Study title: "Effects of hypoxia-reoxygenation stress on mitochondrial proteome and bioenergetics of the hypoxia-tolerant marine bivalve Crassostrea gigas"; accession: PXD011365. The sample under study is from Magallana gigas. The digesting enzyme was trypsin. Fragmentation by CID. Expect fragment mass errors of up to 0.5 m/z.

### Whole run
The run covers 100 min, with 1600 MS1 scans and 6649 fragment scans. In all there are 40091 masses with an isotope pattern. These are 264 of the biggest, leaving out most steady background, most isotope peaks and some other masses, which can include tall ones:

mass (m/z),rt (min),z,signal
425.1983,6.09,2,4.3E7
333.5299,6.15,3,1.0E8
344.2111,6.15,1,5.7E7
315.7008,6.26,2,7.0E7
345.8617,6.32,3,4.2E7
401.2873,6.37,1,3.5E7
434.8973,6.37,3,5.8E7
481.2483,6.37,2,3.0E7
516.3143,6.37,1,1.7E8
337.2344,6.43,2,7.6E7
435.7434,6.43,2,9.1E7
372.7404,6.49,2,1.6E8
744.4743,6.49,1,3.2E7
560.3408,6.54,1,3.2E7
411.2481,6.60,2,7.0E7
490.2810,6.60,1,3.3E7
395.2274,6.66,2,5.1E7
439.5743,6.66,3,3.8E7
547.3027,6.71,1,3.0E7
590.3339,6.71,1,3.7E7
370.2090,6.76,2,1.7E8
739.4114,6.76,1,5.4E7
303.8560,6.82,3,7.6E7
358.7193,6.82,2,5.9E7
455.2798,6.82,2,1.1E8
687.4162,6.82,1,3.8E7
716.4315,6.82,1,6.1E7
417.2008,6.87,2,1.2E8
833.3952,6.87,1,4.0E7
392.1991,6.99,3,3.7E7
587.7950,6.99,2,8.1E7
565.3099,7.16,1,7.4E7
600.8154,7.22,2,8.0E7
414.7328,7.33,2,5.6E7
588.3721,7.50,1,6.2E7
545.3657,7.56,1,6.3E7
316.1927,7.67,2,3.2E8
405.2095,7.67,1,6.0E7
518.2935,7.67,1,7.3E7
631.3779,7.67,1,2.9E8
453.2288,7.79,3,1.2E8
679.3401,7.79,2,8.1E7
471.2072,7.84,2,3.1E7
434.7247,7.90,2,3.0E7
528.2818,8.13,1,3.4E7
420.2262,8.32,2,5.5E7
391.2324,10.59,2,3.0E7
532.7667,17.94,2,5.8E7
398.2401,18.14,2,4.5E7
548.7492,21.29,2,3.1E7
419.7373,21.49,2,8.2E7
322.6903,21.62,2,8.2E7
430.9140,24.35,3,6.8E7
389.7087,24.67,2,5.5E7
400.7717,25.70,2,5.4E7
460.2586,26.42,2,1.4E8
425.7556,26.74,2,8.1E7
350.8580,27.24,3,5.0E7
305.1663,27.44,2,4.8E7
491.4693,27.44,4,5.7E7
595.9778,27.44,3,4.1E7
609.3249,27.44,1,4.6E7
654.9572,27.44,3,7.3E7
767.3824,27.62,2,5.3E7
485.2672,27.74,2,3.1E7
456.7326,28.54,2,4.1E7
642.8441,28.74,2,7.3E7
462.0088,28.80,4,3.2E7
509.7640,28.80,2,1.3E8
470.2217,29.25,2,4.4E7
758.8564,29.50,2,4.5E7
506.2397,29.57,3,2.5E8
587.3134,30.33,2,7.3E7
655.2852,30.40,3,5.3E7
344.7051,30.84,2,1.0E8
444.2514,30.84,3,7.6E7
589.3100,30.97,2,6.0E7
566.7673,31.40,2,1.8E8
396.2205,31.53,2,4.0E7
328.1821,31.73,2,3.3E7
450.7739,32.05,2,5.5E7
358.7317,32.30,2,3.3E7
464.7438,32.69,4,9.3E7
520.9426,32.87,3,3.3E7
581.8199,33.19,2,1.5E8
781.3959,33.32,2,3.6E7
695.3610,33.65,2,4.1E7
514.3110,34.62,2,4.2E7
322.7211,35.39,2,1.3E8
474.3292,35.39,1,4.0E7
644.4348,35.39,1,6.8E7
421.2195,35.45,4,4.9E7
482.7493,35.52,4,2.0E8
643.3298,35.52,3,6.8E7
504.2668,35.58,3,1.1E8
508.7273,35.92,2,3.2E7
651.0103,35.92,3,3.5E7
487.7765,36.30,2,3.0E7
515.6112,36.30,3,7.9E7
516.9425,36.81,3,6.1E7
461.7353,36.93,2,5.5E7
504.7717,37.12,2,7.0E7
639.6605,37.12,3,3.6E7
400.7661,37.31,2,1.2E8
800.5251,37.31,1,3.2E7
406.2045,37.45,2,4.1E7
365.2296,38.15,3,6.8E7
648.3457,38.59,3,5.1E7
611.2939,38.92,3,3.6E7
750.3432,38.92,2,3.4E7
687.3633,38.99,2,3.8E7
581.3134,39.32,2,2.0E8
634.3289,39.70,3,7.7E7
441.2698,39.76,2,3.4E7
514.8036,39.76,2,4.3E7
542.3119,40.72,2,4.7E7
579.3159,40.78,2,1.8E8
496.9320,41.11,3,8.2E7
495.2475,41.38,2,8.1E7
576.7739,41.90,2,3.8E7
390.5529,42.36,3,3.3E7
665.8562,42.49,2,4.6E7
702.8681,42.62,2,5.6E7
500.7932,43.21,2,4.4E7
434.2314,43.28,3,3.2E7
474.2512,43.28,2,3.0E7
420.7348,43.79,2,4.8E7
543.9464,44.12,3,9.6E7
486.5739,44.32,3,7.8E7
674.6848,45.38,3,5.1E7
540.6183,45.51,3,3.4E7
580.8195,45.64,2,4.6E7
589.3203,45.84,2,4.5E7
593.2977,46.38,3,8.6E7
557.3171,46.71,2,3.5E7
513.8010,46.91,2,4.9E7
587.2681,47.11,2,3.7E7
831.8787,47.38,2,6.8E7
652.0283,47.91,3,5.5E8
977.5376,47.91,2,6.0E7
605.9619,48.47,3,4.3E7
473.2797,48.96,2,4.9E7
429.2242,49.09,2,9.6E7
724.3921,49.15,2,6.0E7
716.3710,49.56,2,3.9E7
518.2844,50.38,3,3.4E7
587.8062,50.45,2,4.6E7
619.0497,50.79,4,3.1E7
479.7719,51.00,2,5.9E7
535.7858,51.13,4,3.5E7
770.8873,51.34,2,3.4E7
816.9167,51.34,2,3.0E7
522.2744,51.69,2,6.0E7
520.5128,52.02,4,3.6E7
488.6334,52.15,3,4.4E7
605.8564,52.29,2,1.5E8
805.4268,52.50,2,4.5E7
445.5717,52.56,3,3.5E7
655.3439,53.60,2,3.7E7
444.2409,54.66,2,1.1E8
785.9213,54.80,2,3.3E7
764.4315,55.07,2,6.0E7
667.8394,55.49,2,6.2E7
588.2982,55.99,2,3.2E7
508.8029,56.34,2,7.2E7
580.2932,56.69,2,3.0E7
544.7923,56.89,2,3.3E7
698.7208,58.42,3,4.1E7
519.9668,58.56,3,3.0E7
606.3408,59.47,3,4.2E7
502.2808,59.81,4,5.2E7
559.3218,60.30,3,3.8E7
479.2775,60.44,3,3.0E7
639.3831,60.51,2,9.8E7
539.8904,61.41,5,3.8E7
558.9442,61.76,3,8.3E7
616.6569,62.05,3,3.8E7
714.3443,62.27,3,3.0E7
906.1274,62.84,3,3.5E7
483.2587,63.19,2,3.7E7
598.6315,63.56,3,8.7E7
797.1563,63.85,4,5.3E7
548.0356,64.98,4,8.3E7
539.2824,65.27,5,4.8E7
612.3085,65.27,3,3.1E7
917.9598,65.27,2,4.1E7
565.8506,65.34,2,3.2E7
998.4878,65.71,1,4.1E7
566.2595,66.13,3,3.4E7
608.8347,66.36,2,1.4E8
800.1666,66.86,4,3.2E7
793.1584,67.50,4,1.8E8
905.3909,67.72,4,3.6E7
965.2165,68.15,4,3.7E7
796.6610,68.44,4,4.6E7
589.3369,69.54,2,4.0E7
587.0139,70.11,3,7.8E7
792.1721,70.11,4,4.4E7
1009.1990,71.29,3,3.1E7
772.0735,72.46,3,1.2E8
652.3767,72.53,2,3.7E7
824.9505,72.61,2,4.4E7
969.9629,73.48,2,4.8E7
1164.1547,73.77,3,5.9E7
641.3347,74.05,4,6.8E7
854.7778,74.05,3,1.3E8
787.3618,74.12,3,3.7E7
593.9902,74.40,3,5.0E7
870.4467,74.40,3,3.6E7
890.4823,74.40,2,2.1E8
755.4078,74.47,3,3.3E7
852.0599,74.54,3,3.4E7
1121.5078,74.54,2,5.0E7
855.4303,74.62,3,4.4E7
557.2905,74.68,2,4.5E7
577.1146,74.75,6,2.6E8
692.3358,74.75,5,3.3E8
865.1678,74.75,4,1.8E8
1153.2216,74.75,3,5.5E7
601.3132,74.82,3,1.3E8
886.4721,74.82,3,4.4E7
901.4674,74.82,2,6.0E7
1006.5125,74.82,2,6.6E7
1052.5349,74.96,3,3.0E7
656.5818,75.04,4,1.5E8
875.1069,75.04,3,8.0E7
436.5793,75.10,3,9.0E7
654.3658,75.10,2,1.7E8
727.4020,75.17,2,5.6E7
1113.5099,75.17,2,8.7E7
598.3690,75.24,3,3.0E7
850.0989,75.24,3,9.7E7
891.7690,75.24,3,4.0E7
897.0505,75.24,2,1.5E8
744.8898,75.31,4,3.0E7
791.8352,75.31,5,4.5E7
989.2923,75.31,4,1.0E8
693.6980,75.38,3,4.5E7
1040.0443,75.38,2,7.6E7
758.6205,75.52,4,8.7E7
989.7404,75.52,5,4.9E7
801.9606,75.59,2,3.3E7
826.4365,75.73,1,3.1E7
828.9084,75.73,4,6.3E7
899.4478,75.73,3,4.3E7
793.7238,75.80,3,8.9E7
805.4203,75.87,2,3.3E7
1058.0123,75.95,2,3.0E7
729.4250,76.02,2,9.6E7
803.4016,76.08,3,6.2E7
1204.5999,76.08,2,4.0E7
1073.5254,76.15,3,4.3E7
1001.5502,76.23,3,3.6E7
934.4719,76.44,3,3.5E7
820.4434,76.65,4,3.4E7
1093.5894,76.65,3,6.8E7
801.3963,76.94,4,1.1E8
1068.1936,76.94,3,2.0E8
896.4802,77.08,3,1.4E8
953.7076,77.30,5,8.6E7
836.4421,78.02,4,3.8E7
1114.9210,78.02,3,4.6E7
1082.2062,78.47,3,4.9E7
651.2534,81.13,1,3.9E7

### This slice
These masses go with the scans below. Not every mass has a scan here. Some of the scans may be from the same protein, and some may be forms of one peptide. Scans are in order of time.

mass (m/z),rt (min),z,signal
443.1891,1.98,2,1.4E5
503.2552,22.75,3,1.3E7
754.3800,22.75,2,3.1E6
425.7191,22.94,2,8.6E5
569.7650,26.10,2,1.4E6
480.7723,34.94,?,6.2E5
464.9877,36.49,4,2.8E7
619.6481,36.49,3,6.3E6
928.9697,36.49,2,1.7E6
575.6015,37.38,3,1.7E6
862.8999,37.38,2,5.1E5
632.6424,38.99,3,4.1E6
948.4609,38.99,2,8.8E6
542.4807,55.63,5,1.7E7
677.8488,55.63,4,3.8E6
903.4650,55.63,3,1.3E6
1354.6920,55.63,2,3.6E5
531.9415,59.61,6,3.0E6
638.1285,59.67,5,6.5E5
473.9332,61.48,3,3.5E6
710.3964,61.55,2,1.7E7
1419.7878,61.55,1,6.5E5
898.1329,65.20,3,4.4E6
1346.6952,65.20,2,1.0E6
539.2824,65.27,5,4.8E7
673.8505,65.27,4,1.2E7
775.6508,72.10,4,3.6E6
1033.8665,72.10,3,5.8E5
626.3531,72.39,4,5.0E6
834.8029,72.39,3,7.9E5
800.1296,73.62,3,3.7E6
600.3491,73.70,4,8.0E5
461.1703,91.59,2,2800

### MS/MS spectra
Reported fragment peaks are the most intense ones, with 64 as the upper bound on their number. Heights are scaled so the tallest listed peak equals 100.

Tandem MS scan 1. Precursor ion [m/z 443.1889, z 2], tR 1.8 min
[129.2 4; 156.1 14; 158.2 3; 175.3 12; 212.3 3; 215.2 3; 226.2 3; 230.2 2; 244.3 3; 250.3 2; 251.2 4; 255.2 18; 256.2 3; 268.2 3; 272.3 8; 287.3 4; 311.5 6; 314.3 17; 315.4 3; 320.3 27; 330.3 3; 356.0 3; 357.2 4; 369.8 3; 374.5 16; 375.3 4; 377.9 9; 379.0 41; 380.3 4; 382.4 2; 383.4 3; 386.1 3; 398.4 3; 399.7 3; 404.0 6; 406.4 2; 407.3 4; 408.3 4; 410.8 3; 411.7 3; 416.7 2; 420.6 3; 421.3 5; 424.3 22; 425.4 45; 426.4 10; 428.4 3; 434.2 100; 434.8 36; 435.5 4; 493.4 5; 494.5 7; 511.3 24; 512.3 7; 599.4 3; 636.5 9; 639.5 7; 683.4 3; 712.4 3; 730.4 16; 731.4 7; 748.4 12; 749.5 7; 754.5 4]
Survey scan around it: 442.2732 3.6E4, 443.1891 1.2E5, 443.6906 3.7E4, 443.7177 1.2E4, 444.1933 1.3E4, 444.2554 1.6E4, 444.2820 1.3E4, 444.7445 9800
Likeliest peptide: MDKHSMH
Conf.: very strong
Peak annotations:
- 434.2: precursor-H2O++
- 320.3: y5++
- 511.3: y4
- 730.4: b6
- 374.5: y3
- 156.1: y1
- 377.9: y6++
- 731.4: b6 isotope
- 639.5: y5
- 754.5: y6
- 712.4: b6-H2O
- 599.4: b5

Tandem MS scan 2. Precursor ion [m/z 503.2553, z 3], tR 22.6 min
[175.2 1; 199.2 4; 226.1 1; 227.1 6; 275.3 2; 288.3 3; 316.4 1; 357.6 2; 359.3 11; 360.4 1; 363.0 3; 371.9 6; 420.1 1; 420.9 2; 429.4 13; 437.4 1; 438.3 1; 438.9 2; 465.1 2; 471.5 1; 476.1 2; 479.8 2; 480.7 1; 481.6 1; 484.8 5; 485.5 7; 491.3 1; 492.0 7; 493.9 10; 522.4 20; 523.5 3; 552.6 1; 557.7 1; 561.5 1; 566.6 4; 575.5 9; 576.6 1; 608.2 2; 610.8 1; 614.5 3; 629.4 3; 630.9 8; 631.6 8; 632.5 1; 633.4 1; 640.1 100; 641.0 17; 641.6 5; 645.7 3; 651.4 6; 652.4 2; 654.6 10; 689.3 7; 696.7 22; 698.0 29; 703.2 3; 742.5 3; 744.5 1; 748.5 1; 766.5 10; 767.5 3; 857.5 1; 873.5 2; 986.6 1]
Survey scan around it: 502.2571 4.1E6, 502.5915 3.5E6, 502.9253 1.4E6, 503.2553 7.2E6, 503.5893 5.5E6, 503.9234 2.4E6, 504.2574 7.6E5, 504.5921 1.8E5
Likeliest peptide: ISRQEQDEYAIR
Conf.: very strong
Peak annotations:
- 698.0: y11++
- 522.4: y4
- 429.4: b7++
- 359.3: y3
- 493.9: b8++
- 766.5: y6
- 654.6: y10++
- 575.5: b9++
- 651.4: y5
- 371.9: b6++
- 484.8: b8-H2O++
- 288.3: y2
- 742.5: b6
- 767.5: y6 isotope
- 523.5: y4 isotope
- 614.5: b5
- 652.4: y5 isotope
- 360.4: y3 isotope
- 857.5: b7

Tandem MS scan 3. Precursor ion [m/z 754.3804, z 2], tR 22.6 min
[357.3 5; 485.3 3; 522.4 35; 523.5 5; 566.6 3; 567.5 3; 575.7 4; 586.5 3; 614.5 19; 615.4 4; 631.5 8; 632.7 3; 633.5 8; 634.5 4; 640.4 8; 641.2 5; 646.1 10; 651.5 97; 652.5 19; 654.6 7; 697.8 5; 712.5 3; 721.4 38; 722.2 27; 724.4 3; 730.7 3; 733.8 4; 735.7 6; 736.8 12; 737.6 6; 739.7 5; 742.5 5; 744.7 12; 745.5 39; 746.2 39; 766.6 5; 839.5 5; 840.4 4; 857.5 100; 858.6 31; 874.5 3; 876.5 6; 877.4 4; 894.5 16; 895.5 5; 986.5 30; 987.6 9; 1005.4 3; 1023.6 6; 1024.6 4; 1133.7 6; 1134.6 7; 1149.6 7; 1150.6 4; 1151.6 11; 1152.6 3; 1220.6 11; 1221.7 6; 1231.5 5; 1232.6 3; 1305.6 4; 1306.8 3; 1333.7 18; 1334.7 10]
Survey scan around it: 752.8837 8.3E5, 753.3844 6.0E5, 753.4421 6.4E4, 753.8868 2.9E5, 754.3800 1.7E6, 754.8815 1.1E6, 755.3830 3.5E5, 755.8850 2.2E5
The same neutral mass as scan 2, at another charge and at about the same time. The peaks in common include that scan's b5, b6, b7, y4, y5 and y10++.
Likeliest peptide: ISRQEQDEYAIR
Conf.: very strong
Peak annotations:
- 857.5: b7
- 651.5: y5
- 745.5: precursor-H2O++
- 522.4: y4
- 858.6: b7 isotope
- 986.5: b8
- 614.5: b5
- 652.5: y5 isotope
- 1333.7: b11
- 894.5: y7
- 1220.6: b10
- 1151.6: y9
- 1334.7: b11 isotope
- 987.6: b8 isotope
- 633.5: y5-H2O
- 654.6: y10++
- 1149.6: b9
- 1134.6: y9-NH3
- 876.5: y7-H2O
- 1023.6: y8
- 1221.7: b10 isotope
- 1133.7: y9-H2O
- 742.5: b6
- 523.5: y4 isotope
- 357.3: b3
- 895.5: y7 isotope
- 839.5: b7-H2O
- 1150.6: b9 isotope
- 634.5: y5-H2O isotope
- 615.4: b5 isotope
- 1024.6: y8 isotope
- 1152.6: y9 isotope
- 586.5: a5
- 724.4: b6-H2O
- 1005.4: y8-H2O
- 485.3: b4

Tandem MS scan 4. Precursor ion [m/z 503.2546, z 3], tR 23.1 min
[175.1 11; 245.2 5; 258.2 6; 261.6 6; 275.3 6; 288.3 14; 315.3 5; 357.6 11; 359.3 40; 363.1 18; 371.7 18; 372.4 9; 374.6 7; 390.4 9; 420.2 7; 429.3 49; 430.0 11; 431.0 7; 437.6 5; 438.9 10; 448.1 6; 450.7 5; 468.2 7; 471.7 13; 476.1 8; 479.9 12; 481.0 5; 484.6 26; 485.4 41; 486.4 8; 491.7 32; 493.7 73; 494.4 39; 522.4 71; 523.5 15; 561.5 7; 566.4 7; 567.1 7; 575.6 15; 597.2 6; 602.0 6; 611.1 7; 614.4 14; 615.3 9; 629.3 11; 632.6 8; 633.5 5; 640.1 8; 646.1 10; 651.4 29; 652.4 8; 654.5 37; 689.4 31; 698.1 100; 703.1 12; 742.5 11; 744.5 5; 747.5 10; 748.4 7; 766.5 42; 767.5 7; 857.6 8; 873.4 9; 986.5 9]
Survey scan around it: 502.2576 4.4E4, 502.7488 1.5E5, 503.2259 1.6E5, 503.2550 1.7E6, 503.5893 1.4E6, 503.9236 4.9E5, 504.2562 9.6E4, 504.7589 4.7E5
The same precursor as scan 2. The peaks in common include that scan's b9++, y2, y3, y4, y5, y6, y10++ and y11++.
Likeliest peptide: ISRQEQDEYAIR
Conf.: very strong
Peak annotations:
- 698.1: y11++
- 493.7: b8++
- 522.4: y4
- 429.3: b7++
- 766.5: y6
- 485.4: b4
- 359.3: y3
- 654.5: y10++
- 651.4: y5
- 371.7: b6++
- 575.6: b9++
- 523.5: y4 isotope
- 614.4: b5
- 288.3: y2
- 742.5: b6
- 175.1: y1
- 438.9: y7-H2O++
- 986.5: b8
- 652.4: y5 isotope
- 857.6: b7
- 486.4: b4 isotope
- 767.5: y6 isotope
- 566.4: b9-H2O++
- 602.0: b10-H2O++
- 448.1: y7++

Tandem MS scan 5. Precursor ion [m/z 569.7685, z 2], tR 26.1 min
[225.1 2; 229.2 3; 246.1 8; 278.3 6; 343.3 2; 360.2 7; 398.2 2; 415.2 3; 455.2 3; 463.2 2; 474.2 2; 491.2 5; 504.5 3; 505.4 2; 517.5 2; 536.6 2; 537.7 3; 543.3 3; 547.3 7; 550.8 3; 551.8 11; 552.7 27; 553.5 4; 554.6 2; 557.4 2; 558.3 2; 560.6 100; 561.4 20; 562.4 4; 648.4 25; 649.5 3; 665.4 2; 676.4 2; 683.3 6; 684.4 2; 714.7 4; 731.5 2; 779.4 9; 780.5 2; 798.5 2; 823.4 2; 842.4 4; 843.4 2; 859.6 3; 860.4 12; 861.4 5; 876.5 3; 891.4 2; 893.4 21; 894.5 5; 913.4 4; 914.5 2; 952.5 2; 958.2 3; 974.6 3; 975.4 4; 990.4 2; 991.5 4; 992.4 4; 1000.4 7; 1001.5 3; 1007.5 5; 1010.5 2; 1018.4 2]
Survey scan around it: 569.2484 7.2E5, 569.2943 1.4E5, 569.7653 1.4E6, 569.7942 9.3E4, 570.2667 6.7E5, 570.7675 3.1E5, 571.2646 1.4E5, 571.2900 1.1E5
Likeliest peptide: MNNMTSDVVK
Conf.: very strong
Peak annotations:
- 560.6: precursor-H2O++
- 648.4: y6
- 893.4: y8
- 779.4: y7
- 246.1: b2 or y2
- 547.3: y5
- 360.2: b3
- 1007.5: y9
- 491.2: b4
- 894.5: y8 isotope
- 975.4: b9-NH3
- 992.4: b9
- 649.5: y6 isotope
- 780.5: y7 isotope
- 474.2: b4-NH3

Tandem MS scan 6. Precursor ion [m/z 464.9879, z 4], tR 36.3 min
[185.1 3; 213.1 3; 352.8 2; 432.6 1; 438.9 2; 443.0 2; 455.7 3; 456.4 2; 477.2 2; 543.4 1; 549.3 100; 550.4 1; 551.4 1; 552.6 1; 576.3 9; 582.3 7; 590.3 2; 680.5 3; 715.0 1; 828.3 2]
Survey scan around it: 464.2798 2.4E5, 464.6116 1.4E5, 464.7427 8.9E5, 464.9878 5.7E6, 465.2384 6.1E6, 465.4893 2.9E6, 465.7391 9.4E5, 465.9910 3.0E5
Likeliest peptide: IVTDDEEYKKVNFEK
Conf.: strong
Peak annotations:
- 549.3: y13+++
- 576.3: y14-H2O+++ or y14-NH3+++
- 582.3: y14+++
- 213.1: b2
- 185.1: a2

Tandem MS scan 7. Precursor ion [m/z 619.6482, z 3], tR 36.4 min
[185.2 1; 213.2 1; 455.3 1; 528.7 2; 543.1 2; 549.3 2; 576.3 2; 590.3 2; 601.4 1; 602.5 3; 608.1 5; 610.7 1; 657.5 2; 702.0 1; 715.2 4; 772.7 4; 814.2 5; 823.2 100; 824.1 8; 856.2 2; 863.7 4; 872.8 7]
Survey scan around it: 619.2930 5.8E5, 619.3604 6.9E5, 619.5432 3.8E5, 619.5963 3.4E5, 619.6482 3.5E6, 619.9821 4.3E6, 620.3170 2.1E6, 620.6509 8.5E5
Likeliest peptide: IVTDDEEYKKVNFEK
Conf.: very strong
Peak annotations:
- 823.2: y13++
- 872.8: y14++
- 772.7: y12++
- 715.2: y11++
- 602.5: b10-H2O++
- 549.3: y13+++
- 213.2: b2

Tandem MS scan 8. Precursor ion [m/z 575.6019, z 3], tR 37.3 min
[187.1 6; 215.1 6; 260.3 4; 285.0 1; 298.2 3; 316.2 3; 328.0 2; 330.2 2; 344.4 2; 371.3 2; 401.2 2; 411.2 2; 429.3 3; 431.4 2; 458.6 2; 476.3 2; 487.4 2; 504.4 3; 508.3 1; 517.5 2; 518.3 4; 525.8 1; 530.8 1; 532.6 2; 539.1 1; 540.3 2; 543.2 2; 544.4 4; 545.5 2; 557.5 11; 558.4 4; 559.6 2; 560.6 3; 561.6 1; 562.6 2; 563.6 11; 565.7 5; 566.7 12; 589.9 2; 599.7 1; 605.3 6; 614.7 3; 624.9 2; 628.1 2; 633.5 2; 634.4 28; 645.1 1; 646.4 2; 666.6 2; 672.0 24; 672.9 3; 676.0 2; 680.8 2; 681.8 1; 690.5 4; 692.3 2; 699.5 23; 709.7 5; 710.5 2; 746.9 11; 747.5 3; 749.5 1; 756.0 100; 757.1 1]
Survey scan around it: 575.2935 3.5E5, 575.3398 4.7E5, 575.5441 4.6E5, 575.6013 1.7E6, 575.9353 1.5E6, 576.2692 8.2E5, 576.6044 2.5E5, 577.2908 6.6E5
Likeliest peptide: DVIMESDKDSEELSK
Conf.: very strong
Peak annotations:
- 756.0: y13++
- 699.5: y12++
- 605.3: y5
- 187.1: a2
- 215.1: b2
- 692.3: y6

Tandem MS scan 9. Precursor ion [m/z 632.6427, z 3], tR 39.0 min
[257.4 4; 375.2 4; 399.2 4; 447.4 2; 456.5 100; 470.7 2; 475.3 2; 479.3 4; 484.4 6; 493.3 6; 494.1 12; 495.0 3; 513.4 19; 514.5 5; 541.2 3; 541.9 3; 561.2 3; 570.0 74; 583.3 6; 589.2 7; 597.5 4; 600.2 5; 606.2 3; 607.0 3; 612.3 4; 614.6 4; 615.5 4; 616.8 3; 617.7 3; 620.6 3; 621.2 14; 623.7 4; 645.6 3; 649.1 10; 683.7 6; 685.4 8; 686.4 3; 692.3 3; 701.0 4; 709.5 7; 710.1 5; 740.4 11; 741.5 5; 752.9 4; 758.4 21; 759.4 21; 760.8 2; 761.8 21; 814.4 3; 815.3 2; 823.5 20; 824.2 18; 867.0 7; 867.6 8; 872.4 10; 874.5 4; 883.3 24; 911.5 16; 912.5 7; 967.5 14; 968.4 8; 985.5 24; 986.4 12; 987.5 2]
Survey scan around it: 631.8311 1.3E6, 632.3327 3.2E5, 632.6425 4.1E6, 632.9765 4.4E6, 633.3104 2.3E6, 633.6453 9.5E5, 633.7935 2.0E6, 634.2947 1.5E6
Likeliest peptide: SEGTPQGTGGLPEGDPQRI
Conf.: very strong
Peak annotations:
- 456.5: y8++
- 570.0: y11++
- 883.3: b18++
- 985.5: b11
- 761.8: y15++
- 758.4: b8
- 513.4: y4
- 911.5: y8
- 967.5: b11-H2O
- 986.4: b11 isotope
- 740.4: b8-H2O
- 872.4: b10
- 649.1: y13++
- 968.4: b11-H2O isotope
- 685.4: y6
- 912.5: y8 isotope
- 493.3: b11++
- 583.3: b6-NH3
- 514.5: y4 isotope
- 741.5: b8-H2O isotope
- 600.2: b6
- 375.2: b4
- 686.4: y6 isotope
- 692.3: b15++
- 814.4: y7

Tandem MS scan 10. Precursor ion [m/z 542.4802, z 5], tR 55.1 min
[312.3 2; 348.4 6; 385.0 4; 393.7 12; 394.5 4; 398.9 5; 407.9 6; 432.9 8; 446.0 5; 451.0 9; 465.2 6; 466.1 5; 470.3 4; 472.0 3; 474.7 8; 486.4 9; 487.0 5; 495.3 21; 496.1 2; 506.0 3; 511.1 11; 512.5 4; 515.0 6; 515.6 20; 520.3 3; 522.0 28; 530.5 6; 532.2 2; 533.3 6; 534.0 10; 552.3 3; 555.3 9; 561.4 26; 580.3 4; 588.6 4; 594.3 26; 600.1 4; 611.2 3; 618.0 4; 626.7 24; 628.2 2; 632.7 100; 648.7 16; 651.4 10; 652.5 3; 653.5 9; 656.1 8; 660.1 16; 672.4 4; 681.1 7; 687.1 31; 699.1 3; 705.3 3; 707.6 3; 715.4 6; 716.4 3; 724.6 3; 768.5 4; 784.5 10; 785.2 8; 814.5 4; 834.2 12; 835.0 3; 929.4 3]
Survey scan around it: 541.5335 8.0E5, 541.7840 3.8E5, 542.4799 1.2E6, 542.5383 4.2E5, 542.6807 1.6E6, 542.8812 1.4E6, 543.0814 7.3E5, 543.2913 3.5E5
Likeliest peptide: VTHLSLYDVM[Oxidation]HTPGVAADLSHISTK
Conf.: very strong
Peak annotations:
- 632.7: y18+++
- 687.1: y19+++
- 648.7: y13++
- 834.2: b15++
- 651.4: b6
- 784.5: b14++
- 451.0: b4
- 486.4: y9++
- 785.2: y7
- 929.4: b8
- 652.5: b6 isotope

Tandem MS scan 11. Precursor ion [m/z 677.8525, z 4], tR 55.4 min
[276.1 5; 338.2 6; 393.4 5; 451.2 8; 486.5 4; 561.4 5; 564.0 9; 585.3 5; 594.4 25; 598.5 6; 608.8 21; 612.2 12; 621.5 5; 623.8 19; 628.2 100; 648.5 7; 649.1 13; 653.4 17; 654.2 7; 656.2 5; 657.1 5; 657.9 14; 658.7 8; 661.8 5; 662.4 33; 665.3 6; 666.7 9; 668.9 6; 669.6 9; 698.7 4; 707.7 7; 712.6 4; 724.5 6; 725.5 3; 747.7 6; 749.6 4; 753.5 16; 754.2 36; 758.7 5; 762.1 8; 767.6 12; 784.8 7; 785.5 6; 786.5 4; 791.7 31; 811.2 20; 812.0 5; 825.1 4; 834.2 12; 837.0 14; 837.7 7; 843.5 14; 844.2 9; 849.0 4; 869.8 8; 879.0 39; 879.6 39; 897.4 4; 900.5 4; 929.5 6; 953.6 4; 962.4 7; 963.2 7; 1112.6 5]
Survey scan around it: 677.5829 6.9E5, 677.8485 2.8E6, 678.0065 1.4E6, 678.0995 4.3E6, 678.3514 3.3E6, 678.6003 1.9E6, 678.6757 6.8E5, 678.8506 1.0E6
Same neutral mass as scan 10, at another charge and at about the same time. The peaks in common include scan 10's b4, b8, b15++, y7 and y13++.
Likeliest peptide: VTHLSLYDVM[Oxidation]HTPGVAADLSHISTK
Conf.: very strong
Peak annotations:
- 594.4: y17+++
- 753.5: y21+++
- 837.0: y23+++
- 834.2: b15++
- 767.6: y15++
- 451.2: b4
- 648.5: y13++
- 785.5: y7
- 338.2: b3
- 929.5: b8
- 585.3: y5
- 900.5: y8
- 786.5: y7 isotope

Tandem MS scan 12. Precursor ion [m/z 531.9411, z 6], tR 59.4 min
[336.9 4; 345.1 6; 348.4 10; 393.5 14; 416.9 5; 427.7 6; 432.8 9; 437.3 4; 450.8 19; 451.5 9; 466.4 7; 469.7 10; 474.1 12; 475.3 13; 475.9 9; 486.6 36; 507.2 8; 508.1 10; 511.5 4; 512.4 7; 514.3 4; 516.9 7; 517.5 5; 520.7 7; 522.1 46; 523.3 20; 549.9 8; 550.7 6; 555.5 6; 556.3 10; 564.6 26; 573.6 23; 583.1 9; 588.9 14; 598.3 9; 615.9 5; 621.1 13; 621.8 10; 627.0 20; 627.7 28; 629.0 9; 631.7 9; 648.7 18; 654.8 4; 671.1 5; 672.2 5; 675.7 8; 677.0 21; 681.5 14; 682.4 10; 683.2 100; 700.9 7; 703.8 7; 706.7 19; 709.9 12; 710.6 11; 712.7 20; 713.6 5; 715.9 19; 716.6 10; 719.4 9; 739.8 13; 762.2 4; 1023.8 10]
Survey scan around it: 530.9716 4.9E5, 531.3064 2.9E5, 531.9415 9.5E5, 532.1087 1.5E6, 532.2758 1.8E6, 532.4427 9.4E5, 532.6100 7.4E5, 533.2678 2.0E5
Likeliest peptide: NSHRVTHLSLYDVMHTPGVAADLSHISTK
Conf.: very strong
Peak annotations:
- 522.1: y10++
- 486.6: y9++
- 573.6: b10++
- 712.7: b12++
- 715.9: b19+++
- 450.8: y8++
- 588.9: y17+++
- 681.5: y19+++
- 393.5: y7++
- 1023.8: b18++
- 348.4: b6++
- 516.9: b9++
- 416.9: b7++
- 336.9: y6++

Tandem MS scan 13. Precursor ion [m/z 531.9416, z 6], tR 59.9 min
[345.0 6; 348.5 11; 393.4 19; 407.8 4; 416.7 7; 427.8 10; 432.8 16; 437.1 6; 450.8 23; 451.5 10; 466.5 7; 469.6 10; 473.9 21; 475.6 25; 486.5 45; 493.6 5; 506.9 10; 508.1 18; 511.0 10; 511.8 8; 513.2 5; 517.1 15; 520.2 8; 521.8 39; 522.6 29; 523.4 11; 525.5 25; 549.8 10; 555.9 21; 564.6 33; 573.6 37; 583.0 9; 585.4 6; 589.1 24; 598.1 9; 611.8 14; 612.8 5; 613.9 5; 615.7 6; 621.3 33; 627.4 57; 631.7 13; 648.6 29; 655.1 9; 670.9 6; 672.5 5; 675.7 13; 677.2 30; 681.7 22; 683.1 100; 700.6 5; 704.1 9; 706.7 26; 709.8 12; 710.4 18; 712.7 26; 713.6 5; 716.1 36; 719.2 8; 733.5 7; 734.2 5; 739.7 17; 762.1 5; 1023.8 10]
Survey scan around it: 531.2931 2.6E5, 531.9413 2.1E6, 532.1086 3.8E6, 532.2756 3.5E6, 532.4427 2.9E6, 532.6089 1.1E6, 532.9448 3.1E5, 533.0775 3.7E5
The same precursor as scan 12. The peaks in common include that scan's b12++, b18++, b19+++, y7++, y8++, y9++, y10++ and y19+++.
Likeliest peptide: NSHRVTHLSLYDVMHTPGVAADLSHISTK
Conf.: very strong
Peak annotations:
- 683.1: b18+++
- 627.4: y18+++
- 486.5: y9++
- 521.8: y10++
- 573.6: b10++
- 716.1: b19+++
- 648.6: y13++
- 712.7: b12++
- 450.8: y8++
- 681.7: y19+++
- 555.9: y16+++
- 393.4: y7++
- 517.1: b9++
- 348.5: b6++
- 1023.8: b18++
- 719.2: y20+++
- 466.5: y14+++
- 416.7: b7++
- 585.4: y5
- 762.1: b13++
- 672.5: y6

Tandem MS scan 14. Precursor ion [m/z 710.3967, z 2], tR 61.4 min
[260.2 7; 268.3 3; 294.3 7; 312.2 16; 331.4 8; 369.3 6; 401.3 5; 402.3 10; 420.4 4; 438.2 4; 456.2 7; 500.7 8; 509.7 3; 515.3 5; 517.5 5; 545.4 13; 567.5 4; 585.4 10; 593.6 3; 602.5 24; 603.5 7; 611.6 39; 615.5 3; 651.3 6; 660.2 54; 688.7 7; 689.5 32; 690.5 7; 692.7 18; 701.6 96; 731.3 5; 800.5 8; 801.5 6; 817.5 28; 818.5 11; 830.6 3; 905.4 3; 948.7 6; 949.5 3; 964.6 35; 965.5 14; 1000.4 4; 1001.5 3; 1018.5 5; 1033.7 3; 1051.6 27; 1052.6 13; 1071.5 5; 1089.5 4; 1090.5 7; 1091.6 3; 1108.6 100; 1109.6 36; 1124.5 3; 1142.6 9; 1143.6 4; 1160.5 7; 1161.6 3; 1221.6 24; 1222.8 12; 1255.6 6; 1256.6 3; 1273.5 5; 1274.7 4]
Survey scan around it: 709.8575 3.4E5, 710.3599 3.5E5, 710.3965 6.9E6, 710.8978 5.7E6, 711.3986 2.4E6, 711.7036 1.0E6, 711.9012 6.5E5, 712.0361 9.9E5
Likeliest peptide: TPIGSFQSSLAALK
Conf.: very strong
Peak annotations:
- 1108.6: y11
- 701.6: precursor-H2O++
- 660.2: y13++
- 611.6: y12++
- 1109.6: y11 isotope
- 964.6: y9
- 689.5: y7
- 817.5: y8
- 1051.6: y10
- 602.5: y6 or y12-H2O++
- 1221.6: y12
- 312.2: b3
- 965.5: y9 isotope
- 1052.6: y10 isotope
- 1222.8: y12 isotope
- 585.4: b6-H2O or y6-NH3
- 402.3: y4
- 1142.6: b12-H2O
- 800.5: y8-NH3 or b8-H2O
- 331.4: y3
- 1160.5: b12
- 690.5: y7 isotope
- 294.3: b3-H2O
- 1090.5: y11-H2O
- 456.2: b5
- 260.2: y2
- 1255.6: b13-H2O
- 369.3: b4
- 1071.5: b11-H2O
- 1018.5: b10
- 731.3: b7
- 515.3: y5
- 438.2: b5-H2O
- 1089.5: b11
- 1161.6: b12 isotope
- 905.4: b9
- 1033.7: y10-H2O

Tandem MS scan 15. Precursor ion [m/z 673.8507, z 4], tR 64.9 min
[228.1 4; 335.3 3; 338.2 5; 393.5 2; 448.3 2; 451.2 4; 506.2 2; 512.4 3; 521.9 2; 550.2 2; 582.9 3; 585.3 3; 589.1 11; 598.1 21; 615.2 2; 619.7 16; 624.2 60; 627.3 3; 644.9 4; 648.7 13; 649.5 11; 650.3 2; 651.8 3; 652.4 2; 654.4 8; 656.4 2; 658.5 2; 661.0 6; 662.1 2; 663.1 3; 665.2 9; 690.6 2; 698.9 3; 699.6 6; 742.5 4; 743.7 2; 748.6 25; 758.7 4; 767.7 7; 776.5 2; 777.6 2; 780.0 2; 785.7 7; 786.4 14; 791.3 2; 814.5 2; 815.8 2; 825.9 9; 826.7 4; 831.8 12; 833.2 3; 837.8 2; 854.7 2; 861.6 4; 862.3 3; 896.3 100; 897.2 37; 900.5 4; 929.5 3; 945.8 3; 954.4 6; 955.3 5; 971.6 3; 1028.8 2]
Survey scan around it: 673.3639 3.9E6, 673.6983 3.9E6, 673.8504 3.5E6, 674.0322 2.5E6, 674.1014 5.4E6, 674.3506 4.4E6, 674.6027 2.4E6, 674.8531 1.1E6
Against scan 10, the neutral mass is about 15.99 Da lighter. Recurring here: that scan's b4, b8 and y13++. Moved by the same mass, divided by the ion's charge: that scan's b14++ to 776.5, b15++ to 825.9.
Likeliest peptide: VTHLSLYDVMHTPGVAADLSHISTK
Conf.: very strong
Peak annotations:
- 648.7: y13++
- 831.8: y23+++
- 589.1: y17+++
- 825.9: b15++
- 654.4: y6-H2O
- 338.2: b3
- 900.5: y8
- 451.2: b4
- 861.6: b16++
- 833.2: y16++
- 698.9: y14++
- 929.5: b8
- 971.6: y9
- 585.3: y5
- 335.3: y3
- 776.5: b14++

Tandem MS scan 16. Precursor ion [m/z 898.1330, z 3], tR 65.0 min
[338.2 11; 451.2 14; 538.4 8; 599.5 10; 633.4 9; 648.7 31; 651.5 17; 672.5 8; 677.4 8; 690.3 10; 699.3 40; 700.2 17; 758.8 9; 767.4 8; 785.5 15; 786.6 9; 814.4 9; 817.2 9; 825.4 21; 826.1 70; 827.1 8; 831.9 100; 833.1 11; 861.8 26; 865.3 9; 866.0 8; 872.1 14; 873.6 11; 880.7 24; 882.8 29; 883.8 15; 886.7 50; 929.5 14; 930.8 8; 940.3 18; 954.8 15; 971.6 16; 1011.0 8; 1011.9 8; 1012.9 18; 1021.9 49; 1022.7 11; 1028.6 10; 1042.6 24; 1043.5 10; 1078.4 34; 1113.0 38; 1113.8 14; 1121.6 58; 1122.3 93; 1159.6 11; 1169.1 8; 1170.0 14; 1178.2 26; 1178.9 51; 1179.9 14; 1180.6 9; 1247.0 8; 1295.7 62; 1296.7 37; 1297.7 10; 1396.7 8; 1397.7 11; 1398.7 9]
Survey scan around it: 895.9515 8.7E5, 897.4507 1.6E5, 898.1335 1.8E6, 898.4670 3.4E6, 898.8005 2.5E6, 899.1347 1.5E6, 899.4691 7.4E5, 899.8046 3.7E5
Same neutral mass as scan 15, in a different charge state and at about the same time. Recurring here: that scan's b3, b4, b8, b15++, b16++, y9 and y23+++.
Likeliest peptide: VTHLSLYDVMHTPGVAADLSHISTK
Conf.: very strong
Peak annotations:
- 831.9: y23+++
- 826.1: b15++
- 1295.7: y13
- 1121.6: y21++
- 1021.9: y19++
- 699.3: b12++ or y14++
- 1078.4: y20++
- 648.7: y13++ or b11++
- 882.8: y17++
- 1178.2: y22++
- 861.8: b16++
- 1042.6: y10
- 940.3: y18++
- 651.5: b6
- 971.6: y9
- 785.5: y7
- 954.8: b18++
- 451.2: b4
- 929.5: b8
- 1159.6: b10
- 338.2: b3
- 873.6: y17-H2O++
- 1397.7: b12
- 1043.5: y10 isotope
- 1028.6: b9
- 865.3: y24+++
- 814.4: b7
- 1398.7: b12 isotope
- 633.4: b6-H2O
- 786.6: y7 isotope
- 672.5: y6
- 1247.0: y23++
- 1011.0: b19++
- 538.4: b5
- 1396.7: y14

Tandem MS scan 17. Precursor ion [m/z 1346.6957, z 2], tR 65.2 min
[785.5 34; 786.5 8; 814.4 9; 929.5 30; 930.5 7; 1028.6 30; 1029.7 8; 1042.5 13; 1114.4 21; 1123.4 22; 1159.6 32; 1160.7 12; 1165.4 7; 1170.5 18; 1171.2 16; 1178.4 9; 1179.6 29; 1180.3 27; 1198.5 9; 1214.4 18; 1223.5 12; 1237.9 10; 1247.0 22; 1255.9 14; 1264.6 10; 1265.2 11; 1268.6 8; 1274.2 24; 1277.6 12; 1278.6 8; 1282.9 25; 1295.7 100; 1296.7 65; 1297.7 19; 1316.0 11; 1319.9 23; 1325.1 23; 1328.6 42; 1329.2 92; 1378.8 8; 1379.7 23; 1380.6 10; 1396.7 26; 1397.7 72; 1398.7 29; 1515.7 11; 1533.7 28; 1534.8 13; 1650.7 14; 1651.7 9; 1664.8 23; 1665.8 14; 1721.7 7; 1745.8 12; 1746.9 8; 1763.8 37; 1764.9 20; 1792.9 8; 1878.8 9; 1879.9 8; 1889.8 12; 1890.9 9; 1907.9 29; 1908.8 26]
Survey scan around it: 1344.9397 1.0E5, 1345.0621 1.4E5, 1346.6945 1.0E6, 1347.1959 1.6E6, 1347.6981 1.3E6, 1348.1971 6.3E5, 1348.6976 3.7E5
The same neutral mass as scan 16, at another charge and at about the same time. Recurring here: scan 16's b9, b10, b12, y7, y10, y13, y14 and y22++.
Likeliest peptide: VTHLSLYDVMHTPGVAADLSHISTK
Conf.: very strong
Peak annotations:
- 1295.7: y13
- 1397.7: b12
- 1763.8: y17
- 785.5: y7
- 1159.6: b10
- 1028.6: b9
- 929.5: b8
- 1179.6: b22++
- 1907.9: b18
- 1398.7: b12 isotope
- 1533.7: y15 or b14-H2O
- 1396.7: y14
- 1908.8: b18 isotope
- 1664.8: y16
- 1379.7: b12-H2O
- 1764.9: y17 isotope
- 1650.7: b15
- 1665.8: y16 isotope
- 1042.5: y10
- 1277.6: y13-H2O
- 1889.8: b18-H2O
- 1160.7: b10 isotope
- 1515.7: y15-H2O
- 1380.6: b12-H2O isotope
- 1878.8: y18
- 1890.9: b18-H2O isotope
- 814.4: b7
- 1178.4: y22++
- 1651.7: b15 isotope
- 786.5: y7 isotope
- 1029.7: b9 isotope
- 1378.8: y14-H2O
- 1792.9: b17
- 1268.6: a11
- 930.5: b8 isotope
- 1721.7: b16

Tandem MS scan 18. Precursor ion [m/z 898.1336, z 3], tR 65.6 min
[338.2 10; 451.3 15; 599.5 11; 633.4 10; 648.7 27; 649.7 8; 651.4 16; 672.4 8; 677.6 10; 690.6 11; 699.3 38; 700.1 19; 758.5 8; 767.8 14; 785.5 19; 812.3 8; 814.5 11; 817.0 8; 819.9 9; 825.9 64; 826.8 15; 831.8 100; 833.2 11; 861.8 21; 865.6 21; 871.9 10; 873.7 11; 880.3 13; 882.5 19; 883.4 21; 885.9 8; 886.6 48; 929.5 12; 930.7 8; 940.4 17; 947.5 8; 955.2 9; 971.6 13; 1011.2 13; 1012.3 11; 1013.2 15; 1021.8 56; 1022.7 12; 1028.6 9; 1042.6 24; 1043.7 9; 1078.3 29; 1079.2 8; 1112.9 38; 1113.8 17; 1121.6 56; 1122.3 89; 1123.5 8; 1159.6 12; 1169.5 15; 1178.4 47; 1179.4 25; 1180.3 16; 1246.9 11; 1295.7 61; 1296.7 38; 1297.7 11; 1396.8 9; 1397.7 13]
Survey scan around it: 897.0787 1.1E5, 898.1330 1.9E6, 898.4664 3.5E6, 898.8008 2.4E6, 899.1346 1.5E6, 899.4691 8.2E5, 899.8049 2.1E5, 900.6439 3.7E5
Same precursor as scan 16. Shared peaks include that scan's y14, y18++, y19++, y20++, y21++, y22++, y23++ and y23+++.
Likeliest peptide: VTHLSLYDVMHTPGVAADLSHISTK
Conf.: very strong
Peak annotations:
- 831.8: y23+++
- 825.9: b15++
- 1295.7: y13
- 1021.8: y19++
- 1121.6: y21++
- 1178.4: y22++
- 699.3: b12++ or y14++
- 1078.3: y20++
- 1042.6: y10
- 882.5: y17++ or y8-H2O
- 785.5: y7
- 940.4: y18++
- 651.4: b6
- 451.3: b4
- 1011.2: b19++
- 1397.7: b12
- 971.6: y9
- 929.5: b8
- 1159.6: b10
- 690.6: b12-H2O++ or y14-NH3++
- 814.5: b7
- 1246.9: y23++
- 833.2: y16++
- 633.4: b6-H2O
- 338.2: b3
- 1396.8: y14
- 1028.6: b9
- 1043.7: y10 isotope
- 672.4: y6
- 817.0: b15-H2O++
- 758.5: y15-H2O++

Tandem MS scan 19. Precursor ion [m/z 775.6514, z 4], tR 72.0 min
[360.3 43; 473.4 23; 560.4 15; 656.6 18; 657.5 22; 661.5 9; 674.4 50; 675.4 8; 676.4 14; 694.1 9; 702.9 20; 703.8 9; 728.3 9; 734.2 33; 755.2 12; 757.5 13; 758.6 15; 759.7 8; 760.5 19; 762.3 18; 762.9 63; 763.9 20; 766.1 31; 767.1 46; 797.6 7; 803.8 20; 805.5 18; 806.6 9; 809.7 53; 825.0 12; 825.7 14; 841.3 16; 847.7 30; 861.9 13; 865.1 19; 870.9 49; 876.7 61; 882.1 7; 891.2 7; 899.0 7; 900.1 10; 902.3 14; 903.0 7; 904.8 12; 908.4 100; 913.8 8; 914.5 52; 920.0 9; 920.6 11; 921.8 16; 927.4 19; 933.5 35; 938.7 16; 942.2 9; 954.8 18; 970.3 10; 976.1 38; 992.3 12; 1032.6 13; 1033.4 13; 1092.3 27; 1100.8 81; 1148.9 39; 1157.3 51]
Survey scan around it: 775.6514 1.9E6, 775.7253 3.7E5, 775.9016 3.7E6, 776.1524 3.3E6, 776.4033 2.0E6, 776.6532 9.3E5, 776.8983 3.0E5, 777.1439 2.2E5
Likeliest peptide: QKVEALEAFTGFETNNKYEILNSLGQR
Conf.: strong
Peak annotations:
- 1100.8: b19++
- 876.7: b23+++
- 809.7: b21+++
- 914.5: b24+++
- 1157.3: b20++
- 674.4: y6
- 360.3: y3
- 976.1: b26+++
- 933.5: b25+++
- 734.2: b19+++
- 847.7: b22+++
- 473.4: y4
- 954.8: b17++ or y16-H2O++
- 560.4: y5
- 825.7: y14++
- 992.3: y17++
- 675.4: y6 isotope

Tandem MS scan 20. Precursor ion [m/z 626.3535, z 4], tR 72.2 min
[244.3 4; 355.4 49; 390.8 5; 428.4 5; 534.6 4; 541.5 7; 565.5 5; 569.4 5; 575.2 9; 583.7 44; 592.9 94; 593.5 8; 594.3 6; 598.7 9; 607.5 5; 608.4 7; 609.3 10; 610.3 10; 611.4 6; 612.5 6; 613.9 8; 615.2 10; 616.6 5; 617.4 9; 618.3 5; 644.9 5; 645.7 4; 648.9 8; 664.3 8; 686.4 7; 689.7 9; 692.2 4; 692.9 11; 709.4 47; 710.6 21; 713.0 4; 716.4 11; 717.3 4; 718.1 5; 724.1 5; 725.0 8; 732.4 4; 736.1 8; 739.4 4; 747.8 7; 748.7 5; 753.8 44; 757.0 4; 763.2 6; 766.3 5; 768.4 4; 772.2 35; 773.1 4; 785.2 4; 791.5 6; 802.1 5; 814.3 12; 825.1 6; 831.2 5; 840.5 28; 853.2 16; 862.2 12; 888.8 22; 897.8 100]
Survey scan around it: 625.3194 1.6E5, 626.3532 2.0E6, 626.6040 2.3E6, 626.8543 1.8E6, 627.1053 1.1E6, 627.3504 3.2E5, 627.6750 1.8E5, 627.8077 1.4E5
Likeliest peptide: ILGFADAARHPIDFPTAPALAIPK
Conf.: strong
Peak annotations:
- 897.8: b17++
- 355.4: y7++
- 709.4: y7
- 710.6: y7 isotope
- 853.2: b16-H2O++
- 862.2: b16++
- 716.4: b21+++
- 617.4: b6
- 575.2: b16+++ or b11++
- 689.7: b13++
- 598.7: b17+++
- 541.5: y5
- 428.4: y4
- 618.3: b6 isotope
- 244.3: y2

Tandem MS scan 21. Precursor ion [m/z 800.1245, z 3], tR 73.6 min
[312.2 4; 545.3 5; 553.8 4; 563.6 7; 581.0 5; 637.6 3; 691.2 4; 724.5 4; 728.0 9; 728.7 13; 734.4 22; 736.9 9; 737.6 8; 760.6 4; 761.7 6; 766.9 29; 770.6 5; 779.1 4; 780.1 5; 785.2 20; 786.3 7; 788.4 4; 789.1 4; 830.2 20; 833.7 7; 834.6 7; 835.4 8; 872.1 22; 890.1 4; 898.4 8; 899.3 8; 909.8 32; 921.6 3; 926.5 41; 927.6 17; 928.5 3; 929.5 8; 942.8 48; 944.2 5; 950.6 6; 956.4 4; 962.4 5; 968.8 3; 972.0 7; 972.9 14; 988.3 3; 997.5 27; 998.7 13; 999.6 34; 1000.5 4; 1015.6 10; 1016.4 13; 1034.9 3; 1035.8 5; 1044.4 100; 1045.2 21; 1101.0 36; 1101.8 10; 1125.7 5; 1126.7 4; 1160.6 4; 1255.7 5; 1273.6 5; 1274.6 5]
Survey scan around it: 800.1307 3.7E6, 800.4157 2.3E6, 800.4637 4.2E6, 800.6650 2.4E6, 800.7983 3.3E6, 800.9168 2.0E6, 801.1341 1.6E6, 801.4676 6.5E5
Compared with scan 14, the neutral mass is about 978.57 Da heavier. Recurring here: that scan's b3 and b12. Moved by the same mass, divided by the ion's charge: that scan's y12++ to 1101.0 (y22++ here).
Likeliest peptide: TPIGSFQSSLAALKAPQLGSIAIK
Conf.: strong
Peak annotations:
- 1044.4: y21++
- 926.5: y9
- 1101.0: y22++
- 997.5: y10
- 734.4: y22+++
- 927.6: y9 isotope
- 998.7: y10 isotope
- 1015.6: y20++
- 736.9: b15++
- 728.0: b15-H2O++
- 898.4: y18++
- 972.0: y19++
- 834.6: y17++
- 1273.6: b13
- 1125.7: y11
- 1274.6: b13 isotope
- 581.0: b12++
- 1255.7: b13-H2O
- 1160.6: b12
- 312.2: b3

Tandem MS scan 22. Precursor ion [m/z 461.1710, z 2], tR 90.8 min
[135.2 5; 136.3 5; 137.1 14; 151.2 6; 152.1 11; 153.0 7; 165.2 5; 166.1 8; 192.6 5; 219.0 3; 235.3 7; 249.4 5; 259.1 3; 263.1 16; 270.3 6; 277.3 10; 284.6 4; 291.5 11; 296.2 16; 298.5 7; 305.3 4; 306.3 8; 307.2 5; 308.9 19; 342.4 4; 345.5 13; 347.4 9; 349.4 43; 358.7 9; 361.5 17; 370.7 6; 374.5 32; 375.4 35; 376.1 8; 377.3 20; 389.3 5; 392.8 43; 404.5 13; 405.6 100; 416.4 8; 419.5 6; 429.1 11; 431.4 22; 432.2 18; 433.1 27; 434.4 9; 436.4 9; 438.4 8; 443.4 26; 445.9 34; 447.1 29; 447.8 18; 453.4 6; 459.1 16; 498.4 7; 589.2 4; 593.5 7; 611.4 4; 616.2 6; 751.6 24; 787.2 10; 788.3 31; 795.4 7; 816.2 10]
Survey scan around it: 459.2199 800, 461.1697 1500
Likeliest peptide: no peptide assigned

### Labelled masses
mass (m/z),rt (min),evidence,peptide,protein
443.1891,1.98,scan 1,MDKHSMH,Myosin motor domain-containing protein (A0A8W8J0K3)
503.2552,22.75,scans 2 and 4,ISRQEQDEYAIR,acetyl-CoA C-acetyltransferase (K1QD23)
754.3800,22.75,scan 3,ISRQEQDEYAIR,acetyl-CoA C-acetyltransferase (K1QD23)
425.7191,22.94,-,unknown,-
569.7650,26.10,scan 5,MNNMTSDVVK,Non-specific lipid-transfer protein (K1QII9)
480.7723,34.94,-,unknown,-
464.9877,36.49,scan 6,IVTDDEEYKKVNFEK,acetyl-CoA C-acetyltransferase (K1QD23)
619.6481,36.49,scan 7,IVTDDEEYKKVNFEK,acetyl-CoA C-acetyltransferase (K1QD23)
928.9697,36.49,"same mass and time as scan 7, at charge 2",IVTDDEEYKKVNFEK,acetyl-CoA C-acetyltransferase (K1QD23)
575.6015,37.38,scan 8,DVIMESDKDSEELSK,ZP domain-containing protein (A0A8W8M5Z1)
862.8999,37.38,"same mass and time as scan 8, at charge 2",DVIMESDKDSEELSK,ZP domain-containing protein (A0A8W8M5Z1)
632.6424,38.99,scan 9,SEGTPQGTGGLPEGDPQRI,Synaptophysin (K1RPP1)
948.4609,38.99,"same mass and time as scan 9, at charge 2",SEGTPQGTGGLPEGDPQRI,Synaptophysin (K1RPP1)
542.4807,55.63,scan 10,VTHLSLYDVM[Oxidation]HTPGVAADLSHISTK,"Malate dehydrogenase, mitochondrial (A0A8W8K8K1)"
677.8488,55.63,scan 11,VTHLSLYDVM[Oxidation]HTPGVAADLSHISTK,"Malate dehydrogenase, mitochondrial (A0A8W8K8K1)"
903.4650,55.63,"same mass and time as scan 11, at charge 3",VTHLSLYDVM[Oxidation]HTPGVAADLSHISTK,"Malate dehydrogenase, mitochondrial (A0A8W8K8K1)"
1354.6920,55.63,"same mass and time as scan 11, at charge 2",VTHLSLYDVM[Oxidation]HTPGVAADLSHISTK,"Malate dehydrogenase, mitochondrial (A0A8W8K8K1)"
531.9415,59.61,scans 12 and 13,NSHRVTHLSLYDVMHTPGVAADLSHISTK,"Malate dehydrogenase, mitochondrial (A0A8W8K8K1)"
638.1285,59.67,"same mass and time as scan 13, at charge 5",NSHRVTHLSLYDVMHTPGVAADLSHISTK,"Malate dehydrogenase, mitochondrial (A0A8W8K8K1)"
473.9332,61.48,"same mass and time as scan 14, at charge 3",TPIGSFQSSLAALK,acetyl-CoA C-acetyltransferase (K1QD23)
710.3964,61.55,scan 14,TPIGSFQSSLAALK,acetyl-CoA C-acetyltransferase (K1QD23)
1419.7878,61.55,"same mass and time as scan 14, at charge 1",TPIGSFQSSLAALK,acetyl-CoA C-acetyltransferase (K1QD23)
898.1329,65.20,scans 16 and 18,VTHLSLYDVMHTPGVAADLSHISTK,"Malate dehydrogenase, mitochondrial (A0A8W8K8K1)"
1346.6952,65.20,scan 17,VTHLSLYDVMHTPGVAADLSHISTK,"Malate dehydrogenase, mitochondrial (A0A8W8K8K1)"
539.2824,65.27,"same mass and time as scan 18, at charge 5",VTHLSLYDVMHTPGVAADLSHISTK,"Malate dehydrogenase, mitochondrial (A0A8W8K8K1)"
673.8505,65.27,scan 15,VTHLSLYDVMHTPGVAADLSHISTK,"Malate dehydrogenase, mitochondrial (A0A8W8K8K1)"
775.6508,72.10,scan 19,QKVEALEAFTGFETNNKYEILNSLGQR,Myosin motor domain-containing protein (A0A8W8J0K3)
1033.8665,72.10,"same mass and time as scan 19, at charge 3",QKVEALEAFTGFETNNKYEILNSLGQR,Myosin motor domain-containing protein (A0A8W8J0K3)
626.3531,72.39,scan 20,ILGFADAARHPIDFPTAPALAIPK,acetyl-CoA C-acetyltransferase (K1QD23)
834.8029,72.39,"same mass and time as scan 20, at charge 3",ILGFADAARHPIDFPTAPALAIPK,acetyl-CoA C-acetyltransferase (K1QD23)
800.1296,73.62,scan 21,TPIGSFQSSLAALKAPQLGSIAIK,acetyl-CoA C-acetyltransferase (K1QD23)
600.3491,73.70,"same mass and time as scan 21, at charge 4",TPIGSFQSSLAALKAPQLGSIAIK,acetyl-CoA C-acetyltransferase (K1QD23)
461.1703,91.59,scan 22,unknown,-

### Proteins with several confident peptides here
- Scans 1 and 19: 2 peptides of Myosin motor domain-containing protein (A0A8W8J0K3, Magallana gigas). These scans cover residues 1316-1342 and 1519-1525 of its 1525 residues.
- Scans 2, 3, 4, 6, 7, 14, 20 and 21: 5 peptides of acetyl-CoA C-acetyltransferase (CGI_10008443, K1QD23, Magallana gigas). These scans cover residues 46-69, 202-213, 245-259 and 307-330 of its 422 residues.
- Scans 10, 11, 12, 13, 15, 16, 17 and 18: 2 peptides of Malate dehydrogenase, mitochondrial (A0A8W8K8K1, Magallana gigas). These scans cover residues 48-76 of its 340 residues.